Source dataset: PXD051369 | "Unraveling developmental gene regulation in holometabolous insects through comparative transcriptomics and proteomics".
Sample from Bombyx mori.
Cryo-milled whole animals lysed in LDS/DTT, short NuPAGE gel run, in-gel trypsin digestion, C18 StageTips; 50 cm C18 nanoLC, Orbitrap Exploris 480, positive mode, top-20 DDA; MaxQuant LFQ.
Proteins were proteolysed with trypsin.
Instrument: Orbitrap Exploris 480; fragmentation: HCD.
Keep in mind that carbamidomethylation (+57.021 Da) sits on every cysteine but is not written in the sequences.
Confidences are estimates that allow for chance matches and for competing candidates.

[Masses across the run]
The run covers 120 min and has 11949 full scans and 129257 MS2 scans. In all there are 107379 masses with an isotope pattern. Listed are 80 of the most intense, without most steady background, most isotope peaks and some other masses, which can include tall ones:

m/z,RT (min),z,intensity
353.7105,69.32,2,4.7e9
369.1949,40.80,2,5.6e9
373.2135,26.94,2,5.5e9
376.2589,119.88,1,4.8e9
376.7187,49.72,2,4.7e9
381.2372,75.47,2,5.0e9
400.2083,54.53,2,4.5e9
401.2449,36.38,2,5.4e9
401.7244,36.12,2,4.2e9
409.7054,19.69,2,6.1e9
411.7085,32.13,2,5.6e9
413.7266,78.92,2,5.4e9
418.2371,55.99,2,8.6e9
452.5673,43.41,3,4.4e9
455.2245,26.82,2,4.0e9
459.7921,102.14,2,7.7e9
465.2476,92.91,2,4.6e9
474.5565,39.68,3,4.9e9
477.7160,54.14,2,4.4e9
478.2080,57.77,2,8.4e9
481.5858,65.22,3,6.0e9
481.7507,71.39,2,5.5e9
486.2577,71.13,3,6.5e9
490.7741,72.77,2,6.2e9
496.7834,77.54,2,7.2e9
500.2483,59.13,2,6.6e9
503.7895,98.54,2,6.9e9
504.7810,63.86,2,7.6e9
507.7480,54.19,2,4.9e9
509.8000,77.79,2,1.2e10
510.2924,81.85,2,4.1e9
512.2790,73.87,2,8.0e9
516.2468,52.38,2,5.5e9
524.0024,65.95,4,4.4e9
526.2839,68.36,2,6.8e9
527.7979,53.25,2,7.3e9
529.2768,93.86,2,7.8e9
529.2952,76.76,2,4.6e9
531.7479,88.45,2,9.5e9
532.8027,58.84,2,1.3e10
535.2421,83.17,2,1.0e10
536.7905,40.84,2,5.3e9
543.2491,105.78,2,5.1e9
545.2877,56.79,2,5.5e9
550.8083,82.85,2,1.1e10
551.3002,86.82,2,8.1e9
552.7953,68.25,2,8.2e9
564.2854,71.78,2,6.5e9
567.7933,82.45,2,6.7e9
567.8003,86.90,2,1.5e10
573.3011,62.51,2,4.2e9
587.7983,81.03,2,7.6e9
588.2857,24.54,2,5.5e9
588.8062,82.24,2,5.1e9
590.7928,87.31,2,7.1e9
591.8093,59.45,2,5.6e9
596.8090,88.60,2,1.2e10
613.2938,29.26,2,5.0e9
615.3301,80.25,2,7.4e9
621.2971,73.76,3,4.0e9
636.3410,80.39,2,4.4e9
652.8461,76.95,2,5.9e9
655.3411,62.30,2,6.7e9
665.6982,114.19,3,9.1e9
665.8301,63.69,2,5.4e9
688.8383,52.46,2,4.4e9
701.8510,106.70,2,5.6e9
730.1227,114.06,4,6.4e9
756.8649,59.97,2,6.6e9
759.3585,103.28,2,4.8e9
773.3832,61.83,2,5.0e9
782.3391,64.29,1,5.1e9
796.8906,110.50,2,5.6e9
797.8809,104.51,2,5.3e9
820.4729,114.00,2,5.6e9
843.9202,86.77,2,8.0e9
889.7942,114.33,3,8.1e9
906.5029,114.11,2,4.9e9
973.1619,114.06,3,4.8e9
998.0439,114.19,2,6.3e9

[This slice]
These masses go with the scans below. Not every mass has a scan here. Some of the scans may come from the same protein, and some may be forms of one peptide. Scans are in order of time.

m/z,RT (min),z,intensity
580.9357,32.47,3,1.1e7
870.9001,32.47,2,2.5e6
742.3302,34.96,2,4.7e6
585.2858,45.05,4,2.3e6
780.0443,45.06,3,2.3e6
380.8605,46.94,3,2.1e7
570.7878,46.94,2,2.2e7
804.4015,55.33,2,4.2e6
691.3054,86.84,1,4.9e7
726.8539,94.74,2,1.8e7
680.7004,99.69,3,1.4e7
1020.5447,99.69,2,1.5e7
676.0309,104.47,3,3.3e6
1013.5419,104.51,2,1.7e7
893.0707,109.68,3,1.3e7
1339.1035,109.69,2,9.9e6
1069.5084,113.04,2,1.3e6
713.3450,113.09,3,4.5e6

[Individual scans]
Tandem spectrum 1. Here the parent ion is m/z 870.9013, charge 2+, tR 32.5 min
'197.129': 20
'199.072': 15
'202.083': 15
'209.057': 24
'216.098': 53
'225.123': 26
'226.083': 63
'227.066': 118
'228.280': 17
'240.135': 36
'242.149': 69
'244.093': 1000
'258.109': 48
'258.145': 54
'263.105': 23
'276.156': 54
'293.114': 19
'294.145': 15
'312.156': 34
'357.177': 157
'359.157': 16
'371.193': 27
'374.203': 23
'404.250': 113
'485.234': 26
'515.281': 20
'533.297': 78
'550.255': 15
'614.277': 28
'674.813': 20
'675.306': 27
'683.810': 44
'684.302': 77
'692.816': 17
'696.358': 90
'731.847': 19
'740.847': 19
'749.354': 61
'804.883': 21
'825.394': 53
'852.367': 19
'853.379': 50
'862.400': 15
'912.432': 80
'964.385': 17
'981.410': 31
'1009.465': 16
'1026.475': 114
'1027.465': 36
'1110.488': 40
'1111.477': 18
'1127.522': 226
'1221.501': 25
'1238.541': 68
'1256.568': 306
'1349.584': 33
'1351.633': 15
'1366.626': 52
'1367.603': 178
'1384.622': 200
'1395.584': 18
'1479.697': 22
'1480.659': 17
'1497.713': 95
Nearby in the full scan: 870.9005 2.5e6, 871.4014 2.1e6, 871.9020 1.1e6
Best hit: DQIQETNSEYEKEK (confidence 99%)
From: Heat shock protein 60 (101741707, A0A8R2AFV9)
Annotated peaks: 202.083 internal-NS, 216.098 a2, 226.083 b2-18, 227.066 b2-17, 242.149 internal-QI, 244.093 b2, 258.109 internal-QE, 258.145 y2-18, 276.156 y2, 293.114 internal-EY, 357.177 b3, 359.157 internal-QET, 371.193 internal-IQE, 404.250 y3, 485.234 b4, 515.281 y4-18, 533.297 y4, 550.255 internal-EYEK, 614.277 b5, 683.810 y11-18^2+, 684.302 y11-17^2+, 692.816 y11^2+, 696.358 y5, 740.847 y12-17^2+, 749.354 y12^2+, 825.394 y6, 912.432 y7, 1026.475 y8, 1110.488 y9-17, 1127.522 y9, 1256.568 y10, 1367.603 y11-17, 1384.622 y11, 1479.697 y12-18, 1497.713 y12

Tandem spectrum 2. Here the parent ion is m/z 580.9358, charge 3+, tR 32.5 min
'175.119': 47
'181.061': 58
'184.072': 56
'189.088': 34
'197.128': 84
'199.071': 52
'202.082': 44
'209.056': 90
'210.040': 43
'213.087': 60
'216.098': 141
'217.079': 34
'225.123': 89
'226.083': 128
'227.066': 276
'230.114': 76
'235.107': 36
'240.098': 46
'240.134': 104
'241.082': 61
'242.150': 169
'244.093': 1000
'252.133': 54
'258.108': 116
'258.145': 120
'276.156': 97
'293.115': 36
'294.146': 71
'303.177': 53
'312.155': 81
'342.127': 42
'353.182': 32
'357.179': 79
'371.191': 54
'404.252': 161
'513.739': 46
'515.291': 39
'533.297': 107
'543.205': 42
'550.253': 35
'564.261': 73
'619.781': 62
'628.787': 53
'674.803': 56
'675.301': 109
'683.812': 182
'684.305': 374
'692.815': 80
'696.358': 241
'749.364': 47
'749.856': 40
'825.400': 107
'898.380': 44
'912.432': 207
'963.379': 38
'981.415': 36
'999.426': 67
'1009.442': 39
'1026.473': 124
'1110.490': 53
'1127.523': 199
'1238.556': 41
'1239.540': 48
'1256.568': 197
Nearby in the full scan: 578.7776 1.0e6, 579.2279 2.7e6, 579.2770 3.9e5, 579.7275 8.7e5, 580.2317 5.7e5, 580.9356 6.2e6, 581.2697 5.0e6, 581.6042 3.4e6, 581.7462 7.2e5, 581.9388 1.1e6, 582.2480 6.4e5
The same neutral mass as scan 1, in a different charge state and at about the same time. Shared peaks include scan 1's y5, y6, y7, y8, y9, y10, y11^2+ and y12^2+.
Best hit: DQIQETNSEYEKEK (confidence 99%)
From: Heat shock protein 60 (101741707, A0A8R2AFV9)
Annotated peaks: 184.072 internal-NS-18, 202.082 internal-NS, 216.098 a2, 226.083 b2-18, 227.066 b2-17, 230.114 internal-QE-28, 240.098 internal-QE-18, 242.150 internal-QI, 244.093 b2, 258.108 internal-QE, 258.145 y2-18, 276.156 y2, 293.115 internal-EY, 353.182 internal-IQE-18, 357.179 b3, 371.191 internal-IQE, 404.252 y3, 513.739 y8^2+, 515.291 y4-18, 533.297 y4, 550.253 internal-EYEK, 564.261 y9^2+, 619.781 y10-18^2+, 628.787 y10^2+, 683.812 y11-18^2+, 684.305 y11-17^2+, 692.815 y11^2+, 696.358 y5, 749.364 y12^2+, 825.400 y6, 898.380 b8-18, 912.432 y7, 1009.442 y8-17, 1026.473 y8, 1110.490 y9-17, 1127.523 y9, 1238.556 y10-18, 1239.540 y10-17, 1256.568 y10

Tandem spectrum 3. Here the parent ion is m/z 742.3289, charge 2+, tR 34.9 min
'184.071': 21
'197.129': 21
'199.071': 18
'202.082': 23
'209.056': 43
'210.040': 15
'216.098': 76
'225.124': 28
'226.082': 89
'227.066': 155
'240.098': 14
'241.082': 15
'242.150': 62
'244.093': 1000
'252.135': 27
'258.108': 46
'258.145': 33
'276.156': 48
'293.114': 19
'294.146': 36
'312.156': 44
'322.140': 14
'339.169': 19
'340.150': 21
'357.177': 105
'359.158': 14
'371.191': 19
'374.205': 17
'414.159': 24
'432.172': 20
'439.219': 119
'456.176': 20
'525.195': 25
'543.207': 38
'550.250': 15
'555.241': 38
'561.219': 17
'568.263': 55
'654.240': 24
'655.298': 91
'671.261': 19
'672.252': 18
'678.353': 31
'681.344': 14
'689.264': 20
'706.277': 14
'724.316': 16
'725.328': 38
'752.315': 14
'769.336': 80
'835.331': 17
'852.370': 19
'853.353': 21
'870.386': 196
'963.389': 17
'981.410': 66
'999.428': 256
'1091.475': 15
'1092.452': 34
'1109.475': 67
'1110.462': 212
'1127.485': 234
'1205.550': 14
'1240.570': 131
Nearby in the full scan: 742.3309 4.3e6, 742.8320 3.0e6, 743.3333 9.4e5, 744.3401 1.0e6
Against scan 2, the neutral mass is about 257.14 Da lighter. The peaks in common include that scan's b2, b3 and y2. Shifted by that mass: scan 2's y5 to 439.219 (y3 here), y6 to 568.263 (y4 here), y7 to 655.298 (y5 here), y8 to 769.336 (y6 here), y9 to 870.386 (y7 here).
Best hit: DQIQETNSEYEK (confidence 99%)
From: Heat shock protein 60 (101741707, A0A8R2AFV9)
Annotated peaks: 184.071 internal-NS-18, 202.082 internal-NS, 216.098 a2, 226.082 b2-18, 227.066 b2-17, 240.098 internal-QE-18, 242.150 internal-QI, 244.093 b2, 258.108 internal-QE, 258.145 y2-18, 276.156 y2, 293.114 internal-EY, 339.169 b3-18, 340.150 b3-17, 357.177 b3, 359.158 internal-QET, 371.191 internal-IQE, 432.172 internal-ETNS, 439.219 y3, 550.250 y4-18, 555.241 y9-18^2+, 568.263 y4, 655.298 y5, 752.315 y6-17, 769.336 y6, 852.370 y7-18, 853.353 y7-17, 870.386 y7, 981.410 y8-18, 999.428 y8, 1109.475 y9-18, 1110.462 y9-17, 1127.485 y9, 1240.570 y10

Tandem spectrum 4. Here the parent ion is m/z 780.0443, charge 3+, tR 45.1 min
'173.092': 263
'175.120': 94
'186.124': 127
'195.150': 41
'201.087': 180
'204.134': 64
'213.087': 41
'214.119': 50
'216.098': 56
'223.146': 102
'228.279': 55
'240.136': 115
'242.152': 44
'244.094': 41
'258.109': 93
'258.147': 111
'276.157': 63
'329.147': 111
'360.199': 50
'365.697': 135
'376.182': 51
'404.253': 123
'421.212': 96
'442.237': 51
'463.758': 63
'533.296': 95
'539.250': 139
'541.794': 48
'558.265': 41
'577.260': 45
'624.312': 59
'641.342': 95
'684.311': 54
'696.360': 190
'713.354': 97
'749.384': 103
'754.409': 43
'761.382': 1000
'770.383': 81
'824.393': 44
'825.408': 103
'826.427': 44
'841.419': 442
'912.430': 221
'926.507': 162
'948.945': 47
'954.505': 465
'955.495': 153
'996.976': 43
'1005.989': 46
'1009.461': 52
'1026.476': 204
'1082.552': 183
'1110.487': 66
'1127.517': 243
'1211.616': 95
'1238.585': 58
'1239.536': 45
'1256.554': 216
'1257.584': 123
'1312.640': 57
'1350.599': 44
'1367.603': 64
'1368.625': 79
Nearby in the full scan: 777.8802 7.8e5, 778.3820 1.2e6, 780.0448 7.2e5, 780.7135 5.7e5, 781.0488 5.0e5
Against scan 1, this peptide measures about 597.32 Da heavier. Recurring here: scan 1's y3, y4, y5, y6, y7, y8, y9 and y10. Moved by the same mass: that scan's b2 to 841.419 (b7 here), b3 to 954.505 (b8 here), b4 to 1082.552 (b9 here), b5 to 1211.616 (b10 here).
Best hit: AEQIRDQIQETNSEYEKEK (confidence 99%)
From: Heat shock protein 60 (101741707, A0A8R2AFV9)
Annotated peaks: 173.092 a2, 201.087 b2, 216.098 internal-TN, 242.152 internal-QI, 244.094 internal-DQ, 258.109 internal-EQ, 258.147 y2-18, 276.157 y2, 329.147 b3, 404.253 y3, 421.212 b7^2+, 442.237 b4, 533.296 y4, 684.311 y11-17^2+, 696.360 y5, 713.354 b6, 824.393 b7-17, 825.408 y6, 841.419 b7, 912.430 y7, 926.507 a8, 948.945 y15^2+, 954.505 b8, 996.976 y16-17^2+, 1009.461 y8-17, 1026.476 y8, 1082.552 b9, 1110.487 y9-17, 1127.517 y9, 1211.616 b10, 1239.536 y10-17, 1256.554 y10, 1312.640 b11, 1367.603 y11-17

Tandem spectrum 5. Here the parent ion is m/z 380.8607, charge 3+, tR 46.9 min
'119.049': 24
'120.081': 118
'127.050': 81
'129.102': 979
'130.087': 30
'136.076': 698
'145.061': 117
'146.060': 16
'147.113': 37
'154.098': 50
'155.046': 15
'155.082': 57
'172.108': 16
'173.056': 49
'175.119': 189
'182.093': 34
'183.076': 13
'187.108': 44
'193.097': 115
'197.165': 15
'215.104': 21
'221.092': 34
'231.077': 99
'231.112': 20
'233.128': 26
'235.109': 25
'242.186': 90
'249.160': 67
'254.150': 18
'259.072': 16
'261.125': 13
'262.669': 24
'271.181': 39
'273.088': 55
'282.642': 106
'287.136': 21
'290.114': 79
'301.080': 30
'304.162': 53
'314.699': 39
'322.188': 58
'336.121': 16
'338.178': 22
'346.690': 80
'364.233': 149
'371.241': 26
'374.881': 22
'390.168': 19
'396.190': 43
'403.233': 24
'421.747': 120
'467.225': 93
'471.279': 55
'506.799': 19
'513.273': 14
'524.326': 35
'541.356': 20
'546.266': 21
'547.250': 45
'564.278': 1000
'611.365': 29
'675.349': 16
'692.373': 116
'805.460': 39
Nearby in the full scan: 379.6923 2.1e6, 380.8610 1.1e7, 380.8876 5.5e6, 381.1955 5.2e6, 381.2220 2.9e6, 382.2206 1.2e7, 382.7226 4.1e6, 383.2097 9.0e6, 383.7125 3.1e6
Best hit: DGYLKPYER (confidence 99%)
From: 1,4-alpha-glucan branching enzyme (A0A8R2GAR6)
Annotated peaks: 136.076 immonium Y, 145.061 a2, 155.046 b2-18, 173.056 b2, 175.119 y1, 193.097 internal-GY-28, 221.092 internal-GY, 233.128 internal-PY-28, 242.186 internal-LK, 261.125 internal-PY, 282.642 y4^2+, 287.136 y2-17, 304.162 y2, 336.121 b3, 338.178 y5-17^2+, 346.690 y5^2+, 390.168 internal-PYE, 403.233 y6^2+, 467.225 y3, 513.273 y8^2+, 546.266 y4-18, 547.250 y4-17, 564.278 y4, 675.349 y5-17, 692.373 y5, 805.460 y6

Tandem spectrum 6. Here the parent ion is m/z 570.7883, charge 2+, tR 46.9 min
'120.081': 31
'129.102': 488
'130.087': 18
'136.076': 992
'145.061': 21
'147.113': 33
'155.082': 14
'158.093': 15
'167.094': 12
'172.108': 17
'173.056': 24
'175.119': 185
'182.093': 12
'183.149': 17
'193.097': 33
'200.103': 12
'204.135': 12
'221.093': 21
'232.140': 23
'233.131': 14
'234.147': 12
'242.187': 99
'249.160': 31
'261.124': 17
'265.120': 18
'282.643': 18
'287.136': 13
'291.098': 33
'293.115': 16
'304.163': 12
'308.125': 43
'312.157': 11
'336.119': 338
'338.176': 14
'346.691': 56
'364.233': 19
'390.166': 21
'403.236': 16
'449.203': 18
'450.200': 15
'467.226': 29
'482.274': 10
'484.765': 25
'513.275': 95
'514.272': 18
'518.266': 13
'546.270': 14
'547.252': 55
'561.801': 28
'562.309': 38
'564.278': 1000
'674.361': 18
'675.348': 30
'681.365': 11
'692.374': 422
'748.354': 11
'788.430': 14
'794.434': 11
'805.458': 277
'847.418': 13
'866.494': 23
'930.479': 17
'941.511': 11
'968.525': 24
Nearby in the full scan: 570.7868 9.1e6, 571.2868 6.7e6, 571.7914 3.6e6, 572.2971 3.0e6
Same neutral mass as scan 5, at another charge and at about the same time. Shared peaks include that scan's y3, y4, y4^2+, y5, y5^2+, y6, y6^2+ and y8^2+.
Best hit: DGYLKPYER (confidence 99%)
From: 1,4-alpha-glucan branching enzyme (A0A8R2GAR6)
Annotated peaks: 136.076 immonium Y, 145.061 a2, 158.093 y1-17, 173.056 b2, 175.119 y1, 193.097 internal-GY-28, 221.093 internal-GY, 233.131 internal-PY-28, 242.187 internal-LK, 261.124 internal-PY, 265.120 internal-YE-28, 282.643 y4^2+, 287.136 y2-17, 293.115 internal-YE, 304.163 y2, 308.125 a3, 336.119 b3, 338.176 y5-17^2+, 346.691 y5^2+, 390.166 internal-PYE, 403.236 y6^2+, 449.203 b4, 450.200 y3-17, 467.226 y3, 484.765 y7^2+, 513.275 y8^2+, 546.270 y4-18, 547.252 y4-17, 564.278 y4, 675.348 y5-17, 692.374 y5, 788.430 y6-17, 805.458 y6, 968.525 y7

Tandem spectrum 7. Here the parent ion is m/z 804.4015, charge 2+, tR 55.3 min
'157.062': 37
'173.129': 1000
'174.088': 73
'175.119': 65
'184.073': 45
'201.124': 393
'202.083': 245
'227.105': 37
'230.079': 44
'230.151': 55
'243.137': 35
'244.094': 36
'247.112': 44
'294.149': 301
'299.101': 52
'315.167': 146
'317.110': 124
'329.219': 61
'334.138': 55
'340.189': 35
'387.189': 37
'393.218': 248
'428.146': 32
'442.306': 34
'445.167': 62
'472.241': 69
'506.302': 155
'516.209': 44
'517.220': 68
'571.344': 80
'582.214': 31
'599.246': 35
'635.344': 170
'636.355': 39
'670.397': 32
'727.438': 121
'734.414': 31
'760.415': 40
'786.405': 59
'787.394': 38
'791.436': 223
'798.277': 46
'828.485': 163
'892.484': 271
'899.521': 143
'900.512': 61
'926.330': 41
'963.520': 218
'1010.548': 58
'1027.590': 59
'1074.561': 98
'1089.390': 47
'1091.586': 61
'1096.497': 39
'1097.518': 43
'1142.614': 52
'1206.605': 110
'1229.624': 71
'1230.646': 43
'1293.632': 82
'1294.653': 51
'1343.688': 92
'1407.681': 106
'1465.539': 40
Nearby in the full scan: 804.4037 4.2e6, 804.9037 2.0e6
Best hit: TVNSDQATGVEIVM(ox)K (confidence 99%)
From: Heat shock protein 60 (101741707, A0A8R2AFV9)
Annotated peaks: 173.129 a2, 174.088 internal-NS-28, 184.073 internal-NS-18, 201.124 b2, 202.083 internal-NS, 230.151 y2-64, 243.137 internal-EI, 244.094 internal-DQ, 247.112 internal-VM(ox), 294.149 y2, 299.101 internal-NSD-18, 315.167 b3, 317.110 internal-NSD, 329.219 y3-64, 387.189 internal-TGVE, 393.218 y3, 442.306 y4-64, 445.167 internal-NSDQ, 506.302 y4, 571.344 y5-64, 635.344 y5, 727.438 y7-64, 734.414 y6, 791.436 y7, 828.485 y8-64, 892.484 y8, 899.521 y9-64, 963.520 y9, 1074.561 y10-17, 1091.586 y10, 1142.614 y11-64, 1206.605 y11, 1293.632 y12, 1343.688 y13-64, 1407.681 y13

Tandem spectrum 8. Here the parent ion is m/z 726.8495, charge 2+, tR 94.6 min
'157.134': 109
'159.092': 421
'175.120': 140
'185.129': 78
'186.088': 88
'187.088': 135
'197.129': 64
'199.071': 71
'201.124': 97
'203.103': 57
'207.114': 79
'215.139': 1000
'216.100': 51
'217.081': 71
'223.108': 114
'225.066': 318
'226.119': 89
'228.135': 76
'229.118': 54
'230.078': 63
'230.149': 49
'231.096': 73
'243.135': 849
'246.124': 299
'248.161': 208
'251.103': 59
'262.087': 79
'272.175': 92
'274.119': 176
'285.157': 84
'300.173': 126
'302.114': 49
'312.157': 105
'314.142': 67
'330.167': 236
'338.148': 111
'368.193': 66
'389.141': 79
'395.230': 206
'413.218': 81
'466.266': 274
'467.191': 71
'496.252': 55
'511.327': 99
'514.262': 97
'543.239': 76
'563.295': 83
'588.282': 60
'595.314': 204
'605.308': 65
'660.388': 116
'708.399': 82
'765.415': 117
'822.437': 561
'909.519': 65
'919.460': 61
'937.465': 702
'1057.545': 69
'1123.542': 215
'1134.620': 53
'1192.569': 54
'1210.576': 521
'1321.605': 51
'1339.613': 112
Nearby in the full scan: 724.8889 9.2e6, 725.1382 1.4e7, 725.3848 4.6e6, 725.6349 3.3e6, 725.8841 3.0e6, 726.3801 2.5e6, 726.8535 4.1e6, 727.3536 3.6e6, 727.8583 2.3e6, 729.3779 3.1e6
Best hit: IESWDGGLEAFTK (confidence 90%)
From: 1,4-alpha-glucan branching enzyme (A0A8R2GAR6)
Annotated peaks: 159.092 immonium W, 199.071 internal-ES-18, 215.139 a2, 217.081 internal-ES, 228.135 internal-GGL, 230.078 internal-DGG, 230.149 y2-18, 243.135 b2, 246.124 internal-SW-28, 248.161 y2, 274.119 internal-SW, 302.114 internal-WD, 312.157 b3-18, 330.167 b3, 395.230 y3, 466.266 y4, 595.314 y5, 708.399 y6, 765.415 y7, 822.437 y8, 919.460 y9-18, 937.465 y9, 1123.542 y10, 1192.569 y11-18, 1210.576 y11, 1321.605 y12-18, 1339.613 y12

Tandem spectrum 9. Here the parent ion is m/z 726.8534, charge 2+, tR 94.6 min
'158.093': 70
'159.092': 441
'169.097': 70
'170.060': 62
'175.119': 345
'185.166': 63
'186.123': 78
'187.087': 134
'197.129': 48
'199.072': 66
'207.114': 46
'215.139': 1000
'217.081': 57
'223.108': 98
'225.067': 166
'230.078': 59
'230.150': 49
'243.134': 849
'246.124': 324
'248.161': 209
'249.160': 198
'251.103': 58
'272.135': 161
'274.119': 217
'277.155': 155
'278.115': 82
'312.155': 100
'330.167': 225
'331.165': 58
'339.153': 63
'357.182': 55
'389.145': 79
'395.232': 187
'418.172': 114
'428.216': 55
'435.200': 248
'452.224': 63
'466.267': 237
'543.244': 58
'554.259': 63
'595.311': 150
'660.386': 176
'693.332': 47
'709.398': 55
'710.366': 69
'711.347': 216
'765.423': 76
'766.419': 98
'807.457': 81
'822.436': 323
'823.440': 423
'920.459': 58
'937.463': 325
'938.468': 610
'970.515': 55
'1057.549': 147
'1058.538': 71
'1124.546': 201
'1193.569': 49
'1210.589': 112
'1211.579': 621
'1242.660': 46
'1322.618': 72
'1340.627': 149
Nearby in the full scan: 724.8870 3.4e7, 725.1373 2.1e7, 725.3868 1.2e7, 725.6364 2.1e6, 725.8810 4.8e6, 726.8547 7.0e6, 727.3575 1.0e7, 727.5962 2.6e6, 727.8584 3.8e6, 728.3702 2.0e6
Same precursor as scan 8 and at about the same time. The peaks in common include scan 8's y2, y3, y4, y5, y7, y8, y9 and y11.
Best hit: IESWDGGLEAFTK (confidence 99%)
From: 1,4-alpha-glucan branching enzyme (A0A8R2GAR6)
Annotated peaks: 159.092 immonium W, 215.139 a2, 230.078 internal-DGG, 230.150 y2-18, 243.134 b2, 248.161 y2, 312.155 b3-18, 330.167 b3, 389.145 internal-SWD, 395.232 y3, 466.267 y4, 595.311 y5, 765.423 y7, 822.436 y8, 937.463 y9, 1210.589 y11

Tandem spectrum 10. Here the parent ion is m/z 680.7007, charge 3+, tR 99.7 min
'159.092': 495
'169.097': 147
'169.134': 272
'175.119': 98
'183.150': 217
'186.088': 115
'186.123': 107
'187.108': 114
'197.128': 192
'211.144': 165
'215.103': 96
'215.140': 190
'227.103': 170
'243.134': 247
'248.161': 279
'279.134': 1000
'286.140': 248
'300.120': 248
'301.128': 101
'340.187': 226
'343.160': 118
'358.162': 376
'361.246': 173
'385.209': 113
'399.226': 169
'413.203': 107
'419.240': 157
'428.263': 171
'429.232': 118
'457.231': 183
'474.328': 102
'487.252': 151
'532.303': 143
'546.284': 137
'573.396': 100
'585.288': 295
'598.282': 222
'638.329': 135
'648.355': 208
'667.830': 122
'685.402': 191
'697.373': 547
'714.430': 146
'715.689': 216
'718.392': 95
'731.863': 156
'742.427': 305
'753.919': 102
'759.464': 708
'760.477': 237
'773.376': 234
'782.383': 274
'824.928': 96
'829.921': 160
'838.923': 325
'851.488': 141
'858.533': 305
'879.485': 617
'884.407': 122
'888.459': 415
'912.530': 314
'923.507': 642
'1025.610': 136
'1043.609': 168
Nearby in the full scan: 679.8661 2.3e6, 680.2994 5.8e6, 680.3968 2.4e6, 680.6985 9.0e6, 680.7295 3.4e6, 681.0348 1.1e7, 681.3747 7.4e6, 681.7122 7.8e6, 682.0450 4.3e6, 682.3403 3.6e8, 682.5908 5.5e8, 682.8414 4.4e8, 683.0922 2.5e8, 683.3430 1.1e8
Best hit: IEDVQPSDLGQVGEVIITK (confidence 99%)
From: Heat shock protein 60 (101741707, A0A8R2AFV9)
Annotated peaks: 215.140 a2, 243.134 b2, 248.161 y2, 286.140 internal-DLG, 300.120 internal-PSD, 343.160 internal-DVQ, 358.162 b3, 361.246 y3, 385.209 internal-VGEV, 399.226 internal-GEVI, 413.203 internal-PSDL, 429.232 a4, 457.231 b4, 474.328 y4, 573.396 y5, 585.288 b5, 598.282 internal-PSDLGQ, 742.427 y7-17, 759.464 y7, 858.533 y8, 884.407 b8, 1025.610 y10-18, 1043.609 y10

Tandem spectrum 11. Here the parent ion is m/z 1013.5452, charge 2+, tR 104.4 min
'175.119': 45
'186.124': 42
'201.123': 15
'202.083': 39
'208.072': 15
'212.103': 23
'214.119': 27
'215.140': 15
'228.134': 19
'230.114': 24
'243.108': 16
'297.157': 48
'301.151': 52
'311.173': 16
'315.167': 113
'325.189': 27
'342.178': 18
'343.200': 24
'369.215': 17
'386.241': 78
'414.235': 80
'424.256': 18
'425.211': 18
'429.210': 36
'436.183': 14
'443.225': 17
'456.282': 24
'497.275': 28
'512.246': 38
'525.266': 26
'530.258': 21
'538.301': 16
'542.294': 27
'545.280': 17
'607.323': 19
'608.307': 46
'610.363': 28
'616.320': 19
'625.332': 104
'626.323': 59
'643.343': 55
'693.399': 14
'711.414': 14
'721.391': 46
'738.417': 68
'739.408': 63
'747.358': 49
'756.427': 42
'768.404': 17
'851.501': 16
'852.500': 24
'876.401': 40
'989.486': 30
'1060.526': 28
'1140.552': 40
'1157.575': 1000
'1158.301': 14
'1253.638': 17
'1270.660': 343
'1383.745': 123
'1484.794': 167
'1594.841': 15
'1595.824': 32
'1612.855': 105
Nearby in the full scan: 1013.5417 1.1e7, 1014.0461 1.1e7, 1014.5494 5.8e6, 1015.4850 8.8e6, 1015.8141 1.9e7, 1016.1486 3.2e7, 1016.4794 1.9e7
Best hit: ISNVQTIIPALEMANQQR (confidence 99%)
From: Heat shock protein 60 (101741707, A0A8R2AFV9)
Annotated peaks: 175.119 y1, 186.124 internal-NV-28, 201.123 b2, 202.083 internal-SN, 212.103 internal-QT-18, 214.119 internal-NV, 215.140 internal-TI, 228.134 internal-VQ, 230.114 internal-QT, 243.108 internal-NQ, 297.157 b3-18, 301.151 internal-SNV, 315.167 b3, 325.189 internal-QTI-18, 342.178 internal-NVQ, 343.200 internal-QTI, 386.241 a4, 414.235 b4, 429.210 internal-SNVQ, 443.225 internal-NVQT, 456.282 internal-QTII, 525.266 b5-17, 542.294 b5, 545.280 y4, 616.320 y5, 625.332 b6-18, 643.343 b6, 738.417 b7-18, 747.358 y6, 756.427 b7, 851.501 b8-18, 876.401 y7, 989.486 y8, 1060.526 y9, 1140.552 y10-17, 1157.575 y10, 1253.638 y11-17, 1270.660 y11, 1383.745 y12, 1484.794 y13, 1594.841 y14-18, 1612.855 y14

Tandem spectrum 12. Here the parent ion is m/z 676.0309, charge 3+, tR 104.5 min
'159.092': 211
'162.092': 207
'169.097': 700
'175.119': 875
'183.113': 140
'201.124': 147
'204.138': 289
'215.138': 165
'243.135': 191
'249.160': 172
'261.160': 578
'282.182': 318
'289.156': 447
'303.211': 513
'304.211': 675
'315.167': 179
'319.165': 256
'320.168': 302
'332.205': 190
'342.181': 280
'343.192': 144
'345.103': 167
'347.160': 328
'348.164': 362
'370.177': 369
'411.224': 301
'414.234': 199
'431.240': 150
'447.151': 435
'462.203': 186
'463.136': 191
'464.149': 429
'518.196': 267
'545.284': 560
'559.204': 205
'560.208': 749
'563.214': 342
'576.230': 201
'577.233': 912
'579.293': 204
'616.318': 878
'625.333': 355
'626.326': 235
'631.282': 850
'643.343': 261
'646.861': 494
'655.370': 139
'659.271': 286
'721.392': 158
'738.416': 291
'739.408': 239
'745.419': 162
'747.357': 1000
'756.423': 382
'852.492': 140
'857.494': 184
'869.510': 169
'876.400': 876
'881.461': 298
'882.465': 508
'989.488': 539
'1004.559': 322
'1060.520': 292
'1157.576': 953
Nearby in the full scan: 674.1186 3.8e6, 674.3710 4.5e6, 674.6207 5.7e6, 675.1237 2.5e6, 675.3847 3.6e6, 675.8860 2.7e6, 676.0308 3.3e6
The same neutral mass as scan 11, at another charge and at about the same time. The peaks in common include that scan's y1, y4, y5, y6, y7, y8, y9 and y10.
Best hit: ISNVQTIIPALEMANQQR (confidence 99%)
From: Heat shock protein 60 (101741707, A0A8R2AFV9)
Annotated peaks: 175.119 y1, 183.113 b2-18, 201.124 b2, 282.182 internal-IPA, 315.167 b3, 411.224 internal-PALE, 414.234 b4, 431.240 y3, 545.284 y4, 579.293 y10^2+, 616.318 y5, 625.333 b6-18, 643.343 b6, 738.416 b7-18, 739.408 b7-17, 747.357 y6, 756.423 b7, 852.492 b8-17, 869.510 b8, 876.400 y7, 989.488 y8, 1060.520 y9, 1157.576 y10

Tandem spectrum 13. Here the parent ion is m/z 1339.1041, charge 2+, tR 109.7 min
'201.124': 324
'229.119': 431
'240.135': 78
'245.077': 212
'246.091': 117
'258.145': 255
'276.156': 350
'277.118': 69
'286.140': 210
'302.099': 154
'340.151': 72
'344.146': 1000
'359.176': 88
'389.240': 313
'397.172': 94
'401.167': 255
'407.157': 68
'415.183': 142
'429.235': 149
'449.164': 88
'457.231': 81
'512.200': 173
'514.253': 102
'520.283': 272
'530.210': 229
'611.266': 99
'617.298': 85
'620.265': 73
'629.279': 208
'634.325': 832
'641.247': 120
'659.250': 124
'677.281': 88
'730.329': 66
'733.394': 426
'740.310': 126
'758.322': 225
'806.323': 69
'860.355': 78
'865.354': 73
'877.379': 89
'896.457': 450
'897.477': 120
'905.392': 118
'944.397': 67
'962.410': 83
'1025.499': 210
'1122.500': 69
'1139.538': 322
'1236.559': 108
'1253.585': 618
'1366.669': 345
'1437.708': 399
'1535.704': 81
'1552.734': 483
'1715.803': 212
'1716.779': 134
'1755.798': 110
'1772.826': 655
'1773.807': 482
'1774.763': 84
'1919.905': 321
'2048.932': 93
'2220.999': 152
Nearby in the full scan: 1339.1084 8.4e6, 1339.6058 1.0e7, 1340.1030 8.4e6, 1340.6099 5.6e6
Best hit: VEDLGDEFGYDALNNEYVNMIEK (confidence 99%)
From: Heat shock protein 60 (101741707, A0A8R2AFV9)
Annotated peaks: 201.124 a2, 229.119 b2, 245.077 internal-ED, 246.091 internal-NM, 258.145 y2-18, 276.156 y2, 277.118 internal-EF, 286.140 internal-DLG, 302.099 internal-GDE, 344.146 b3, 359.176 internal-NMI, 389.240 y3, 401.167 internal-DLGD, 407.157 internal-NEY, 415.183 internal-EDLG, 429.235 a4, 457.231 b4, 514.253 b5, 520.283 y4, 611.266 b6-18, 617.298 y5-17, 629.279 b6, 634.325 y5, 730.329 a7, 733.394 y6, 740.310 b7-18, 758.322 b7, 896.457 y7, 905.392 b8, 944.397 b9-18, 962.410 b9, 1025.499 y8, 1139.538 y9, 1236.559 y10-17, 1253.585 y10, 1366.669 y11, 1437.708 y12, 1535.704 y13-17, 1552.734 y13, 1715.803 y14, 1755.798 y15-17, 1772.826 y15, 1919.905 y16, 2048.932 y17, 2220.999 y19

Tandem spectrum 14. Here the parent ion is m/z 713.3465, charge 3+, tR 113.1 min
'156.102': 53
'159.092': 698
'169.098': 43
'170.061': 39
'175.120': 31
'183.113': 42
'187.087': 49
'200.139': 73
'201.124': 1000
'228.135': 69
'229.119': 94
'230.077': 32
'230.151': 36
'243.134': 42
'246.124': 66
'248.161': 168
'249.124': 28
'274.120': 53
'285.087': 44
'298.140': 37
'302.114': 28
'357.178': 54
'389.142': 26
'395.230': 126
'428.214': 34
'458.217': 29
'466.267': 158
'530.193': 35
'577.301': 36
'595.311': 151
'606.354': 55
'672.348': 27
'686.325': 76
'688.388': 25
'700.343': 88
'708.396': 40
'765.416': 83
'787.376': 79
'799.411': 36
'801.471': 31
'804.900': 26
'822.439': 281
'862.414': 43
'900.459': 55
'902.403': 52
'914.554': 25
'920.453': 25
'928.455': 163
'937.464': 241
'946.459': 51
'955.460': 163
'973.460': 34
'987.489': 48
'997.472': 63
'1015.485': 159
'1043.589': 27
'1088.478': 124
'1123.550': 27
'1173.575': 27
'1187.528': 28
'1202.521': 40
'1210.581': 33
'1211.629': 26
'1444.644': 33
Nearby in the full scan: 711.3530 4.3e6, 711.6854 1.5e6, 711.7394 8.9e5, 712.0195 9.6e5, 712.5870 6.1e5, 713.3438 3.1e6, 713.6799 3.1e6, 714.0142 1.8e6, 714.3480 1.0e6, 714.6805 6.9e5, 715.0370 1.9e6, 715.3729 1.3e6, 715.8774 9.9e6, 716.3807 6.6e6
Against scan 9, the neutral mass is about 685.33 Da heavier. Shared peaks include that scan's y2, y3, y4, y5, y7, y8, y9 and y11. Shifted by that mass: scan 9's b2 to 928.455 (b7 here), b3 to 1015.485 (b8 here).
Best hit: DIWDRIESWDGGLEAFTK (confidence 99%)
From: 1,4-alpha-glucan branching enzyme (A0A8R2GAR6)
Annotated peaks: 159.092 immonium W, 201.124 a2, 228.135 internal-GGL, 229.119 b2, 230.077 internal-DGG, 230.151 y2-18, 243.134 internal-IE, 246.124 internal-SW-28, 248.161 y2, 249.124 internal-FT, 274.120 internal-SW, 302.114 internal-WD, 357.178 internal-GGLE, 395.230 y3, 458.217 internal-WDR, 466.267 y4, 577.301 y5-18, 595.311 y5, 686.325 b5, 708.396 y6, 765.416 y7, 799.411 b6, 804.900 y14^2+, 822.439 y8, 862.414 y15^2+, 900.459 a7, 928.455 b7, 937.464 y9, 946.459 y16-18^2+, 955.460 y16^2+, 987.489 a8, 997.472 b8-18, 1015.485 b8, 1123.550 y10, 1210.581 y11

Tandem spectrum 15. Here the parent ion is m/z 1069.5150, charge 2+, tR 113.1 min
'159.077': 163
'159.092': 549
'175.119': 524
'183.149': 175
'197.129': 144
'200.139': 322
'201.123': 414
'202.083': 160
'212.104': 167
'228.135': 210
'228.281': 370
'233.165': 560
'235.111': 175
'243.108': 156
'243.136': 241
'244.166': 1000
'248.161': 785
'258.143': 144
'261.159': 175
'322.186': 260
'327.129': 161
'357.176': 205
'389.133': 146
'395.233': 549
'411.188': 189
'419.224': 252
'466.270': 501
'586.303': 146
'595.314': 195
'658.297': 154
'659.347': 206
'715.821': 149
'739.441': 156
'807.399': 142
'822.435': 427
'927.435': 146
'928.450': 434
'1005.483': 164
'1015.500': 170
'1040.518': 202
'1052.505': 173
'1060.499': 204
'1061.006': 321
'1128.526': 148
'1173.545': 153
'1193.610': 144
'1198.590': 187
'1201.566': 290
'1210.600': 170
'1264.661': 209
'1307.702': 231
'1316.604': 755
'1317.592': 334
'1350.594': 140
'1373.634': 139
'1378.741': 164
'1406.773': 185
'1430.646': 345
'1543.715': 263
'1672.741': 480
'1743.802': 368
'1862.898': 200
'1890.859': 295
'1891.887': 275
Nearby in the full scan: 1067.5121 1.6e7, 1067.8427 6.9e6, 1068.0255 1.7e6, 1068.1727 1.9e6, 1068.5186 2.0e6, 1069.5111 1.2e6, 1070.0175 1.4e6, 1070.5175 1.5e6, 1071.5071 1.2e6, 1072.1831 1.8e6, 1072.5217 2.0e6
The same neutral mass as scan 14, in a different charge state and at about the same time. The peaks in common include scan 14's b7, b8, y2, y3, y4, y5 and y8.
Best hit: DIWDRIESWDGGLEAFTK (confidence 99%)
From: 1,4-alpha-glucan branching enzyme (A0A8R2GAR6)
Annotated peaks: 159.092 immonium W, 201.123 a2, 228.135 internal-GGL, 243.136 internal-IE, 248.161 y2, 357.176 internal-GGLE, 395.233 y3, 466.270 y4, 595.314 y5, 715.821 b12^2+, 822.435 y8, 928.450 b7, 1015.500 b8, 1060.499 p-18^2+, 1061.006 p-17^2+, 1201.566 b9, 1316.604 b10, 1373.634 b11, 1430.646 b12, 1543.715 b13, 1672.741 b14, 1743.802 b15, 1890.859 b16, 1891.887 y16-18

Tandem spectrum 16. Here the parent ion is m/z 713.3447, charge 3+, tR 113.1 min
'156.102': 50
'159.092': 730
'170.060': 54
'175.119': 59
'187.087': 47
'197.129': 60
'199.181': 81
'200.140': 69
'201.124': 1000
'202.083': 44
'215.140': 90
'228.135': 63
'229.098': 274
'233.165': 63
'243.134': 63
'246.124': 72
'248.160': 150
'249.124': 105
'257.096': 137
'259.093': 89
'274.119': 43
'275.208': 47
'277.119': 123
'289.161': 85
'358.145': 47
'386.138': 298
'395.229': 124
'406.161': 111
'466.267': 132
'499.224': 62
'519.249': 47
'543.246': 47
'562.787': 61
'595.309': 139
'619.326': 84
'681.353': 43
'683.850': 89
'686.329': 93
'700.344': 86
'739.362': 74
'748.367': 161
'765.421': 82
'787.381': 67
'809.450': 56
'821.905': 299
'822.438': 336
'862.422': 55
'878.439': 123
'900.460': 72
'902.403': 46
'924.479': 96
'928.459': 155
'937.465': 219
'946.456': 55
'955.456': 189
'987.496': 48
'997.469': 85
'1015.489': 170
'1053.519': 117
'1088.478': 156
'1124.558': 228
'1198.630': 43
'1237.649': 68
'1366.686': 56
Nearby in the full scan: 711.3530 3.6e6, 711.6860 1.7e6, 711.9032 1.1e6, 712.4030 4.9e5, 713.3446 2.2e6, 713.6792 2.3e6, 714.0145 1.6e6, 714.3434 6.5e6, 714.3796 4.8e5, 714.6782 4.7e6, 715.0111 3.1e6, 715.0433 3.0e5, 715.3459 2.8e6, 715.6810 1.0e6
Same neutral mass as scan 15, at another charge and at about the same time. Shared peaks include that scan's b7, b8, y2, y3, y4, y5 and y8.
Best hit: DIWDRIESWDGGLEAFTK (confidence 99%)
From: 1,4-alpha-glucan branching enzyme (A0A8R2GAR6)
Annotated peaks: 159.092 immonium W, 201.124 a2, 215.140 internal-IE-28, 228.135 internal-GGL, 243.134 internal-IE, 246.124 internal-SW-28, 248.160 y2, 249.124 internal-FT, 274.119 internal-SW, 395.229 y3, 466.267 y4, 595.309 y5, 686.329 b5, 765.421 y7, 822.438 y8, 862.422 y15^2+, 900.460 a7, 928.459 b7, 937.465 y9, 946.456 y16-18^2+, 955.456 y16^2+, 987.496 a8, 997.469 b8-18, 1015.489 b8

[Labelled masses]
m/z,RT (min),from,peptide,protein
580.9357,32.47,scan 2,DQIQETNSEYEKEK,Heat shock protein 60 (A0A8R2AFV9)
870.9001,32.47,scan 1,DQIQETNSEYEKEK,Heat shock protein 60 (A0A8R2AFV9)
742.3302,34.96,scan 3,DQIQETNSEYEK,Heat shock protein 60 (A0A8R2AFV9)
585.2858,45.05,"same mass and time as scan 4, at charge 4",AEQIRDQIQETNSEYEKEK,Heat shock protein 60 (A0A8R2AFV9)
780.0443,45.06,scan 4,AEQIRDQIQETNSEYEKEK,Heat shock protein 60 (A0A8R2AFV9)
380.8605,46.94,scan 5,DGYLKPYER,"1,4-alpha-glucan branching enzyme (A0A8R2GAR6)"
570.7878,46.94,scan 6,DGYLKPYER,"1,4-alpha-glucan branching enzyme (A0A8R2GAR6)"
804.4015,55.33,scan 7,TVNSDQATGVEIVM(ox)K,Heat shock protein 60 (A0A8R2AFV9)
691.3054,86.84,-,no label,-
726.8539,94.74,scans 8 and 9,IESWDGGLEAFTK,"1,4-alpha-glucan branching enzyme (A0A8R2GAR6)"
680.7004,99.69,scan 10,IEDVQPSDLGQVGEVIITK,Heat shock protein 60 (A0A8R2AFV9)
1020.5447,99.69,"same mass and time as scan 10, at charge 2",IEDVQPSDLGQVGEVIITK,Heat shock protein 60 (A0A8R2AFV9)
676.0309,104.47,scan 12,ISNVQTIIPALEMANQQR,Heat shock protein 60 (A0A8R2AFV9)
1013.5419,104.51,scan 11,ISNVQTIIPALEMANQQR,Heat shock protein 60 (A0A8R2AFV9)
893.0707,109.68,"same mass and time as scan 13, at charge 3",VEDLGDEFGYDALNNEYVNMIEK,Heat shock protein 60 (A0A8R2AFV9)
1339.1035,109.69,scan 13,VEDLGDEFGYDALNNEYVNMIEK,Heat shock protein 60 (A0A8R2AFV9)
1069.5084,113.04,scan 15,DIWDRIESWDGGLEAFTK,"1,4-alpha-glucan branching enzyme (A0A8R2GAR6)"
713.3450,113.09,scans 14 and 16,DIWDRIESWDGGLEAFTK,"1,4-alpha-glucan branching enzyme (A0A8R2GAR6)"

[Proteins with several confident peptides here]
- Scans 1, 2, 3, 4, 7, 10, 11, 12 and 13: 7 peptides of Heat shock protein 60 (101741707, A0A8R2AFV9). These scans cover residues 249-266, 332-350, 369-387, 454-468 and 492-514 of its 572 residues.
- Scans 5, 6, 8, 9, 14, 15 and 16: 3 peptides of 1,4-alpha-glucan branching enzyme (A0A8R2GAR6). These scans cover residues 25-33 and 44-61 of its 684 residues.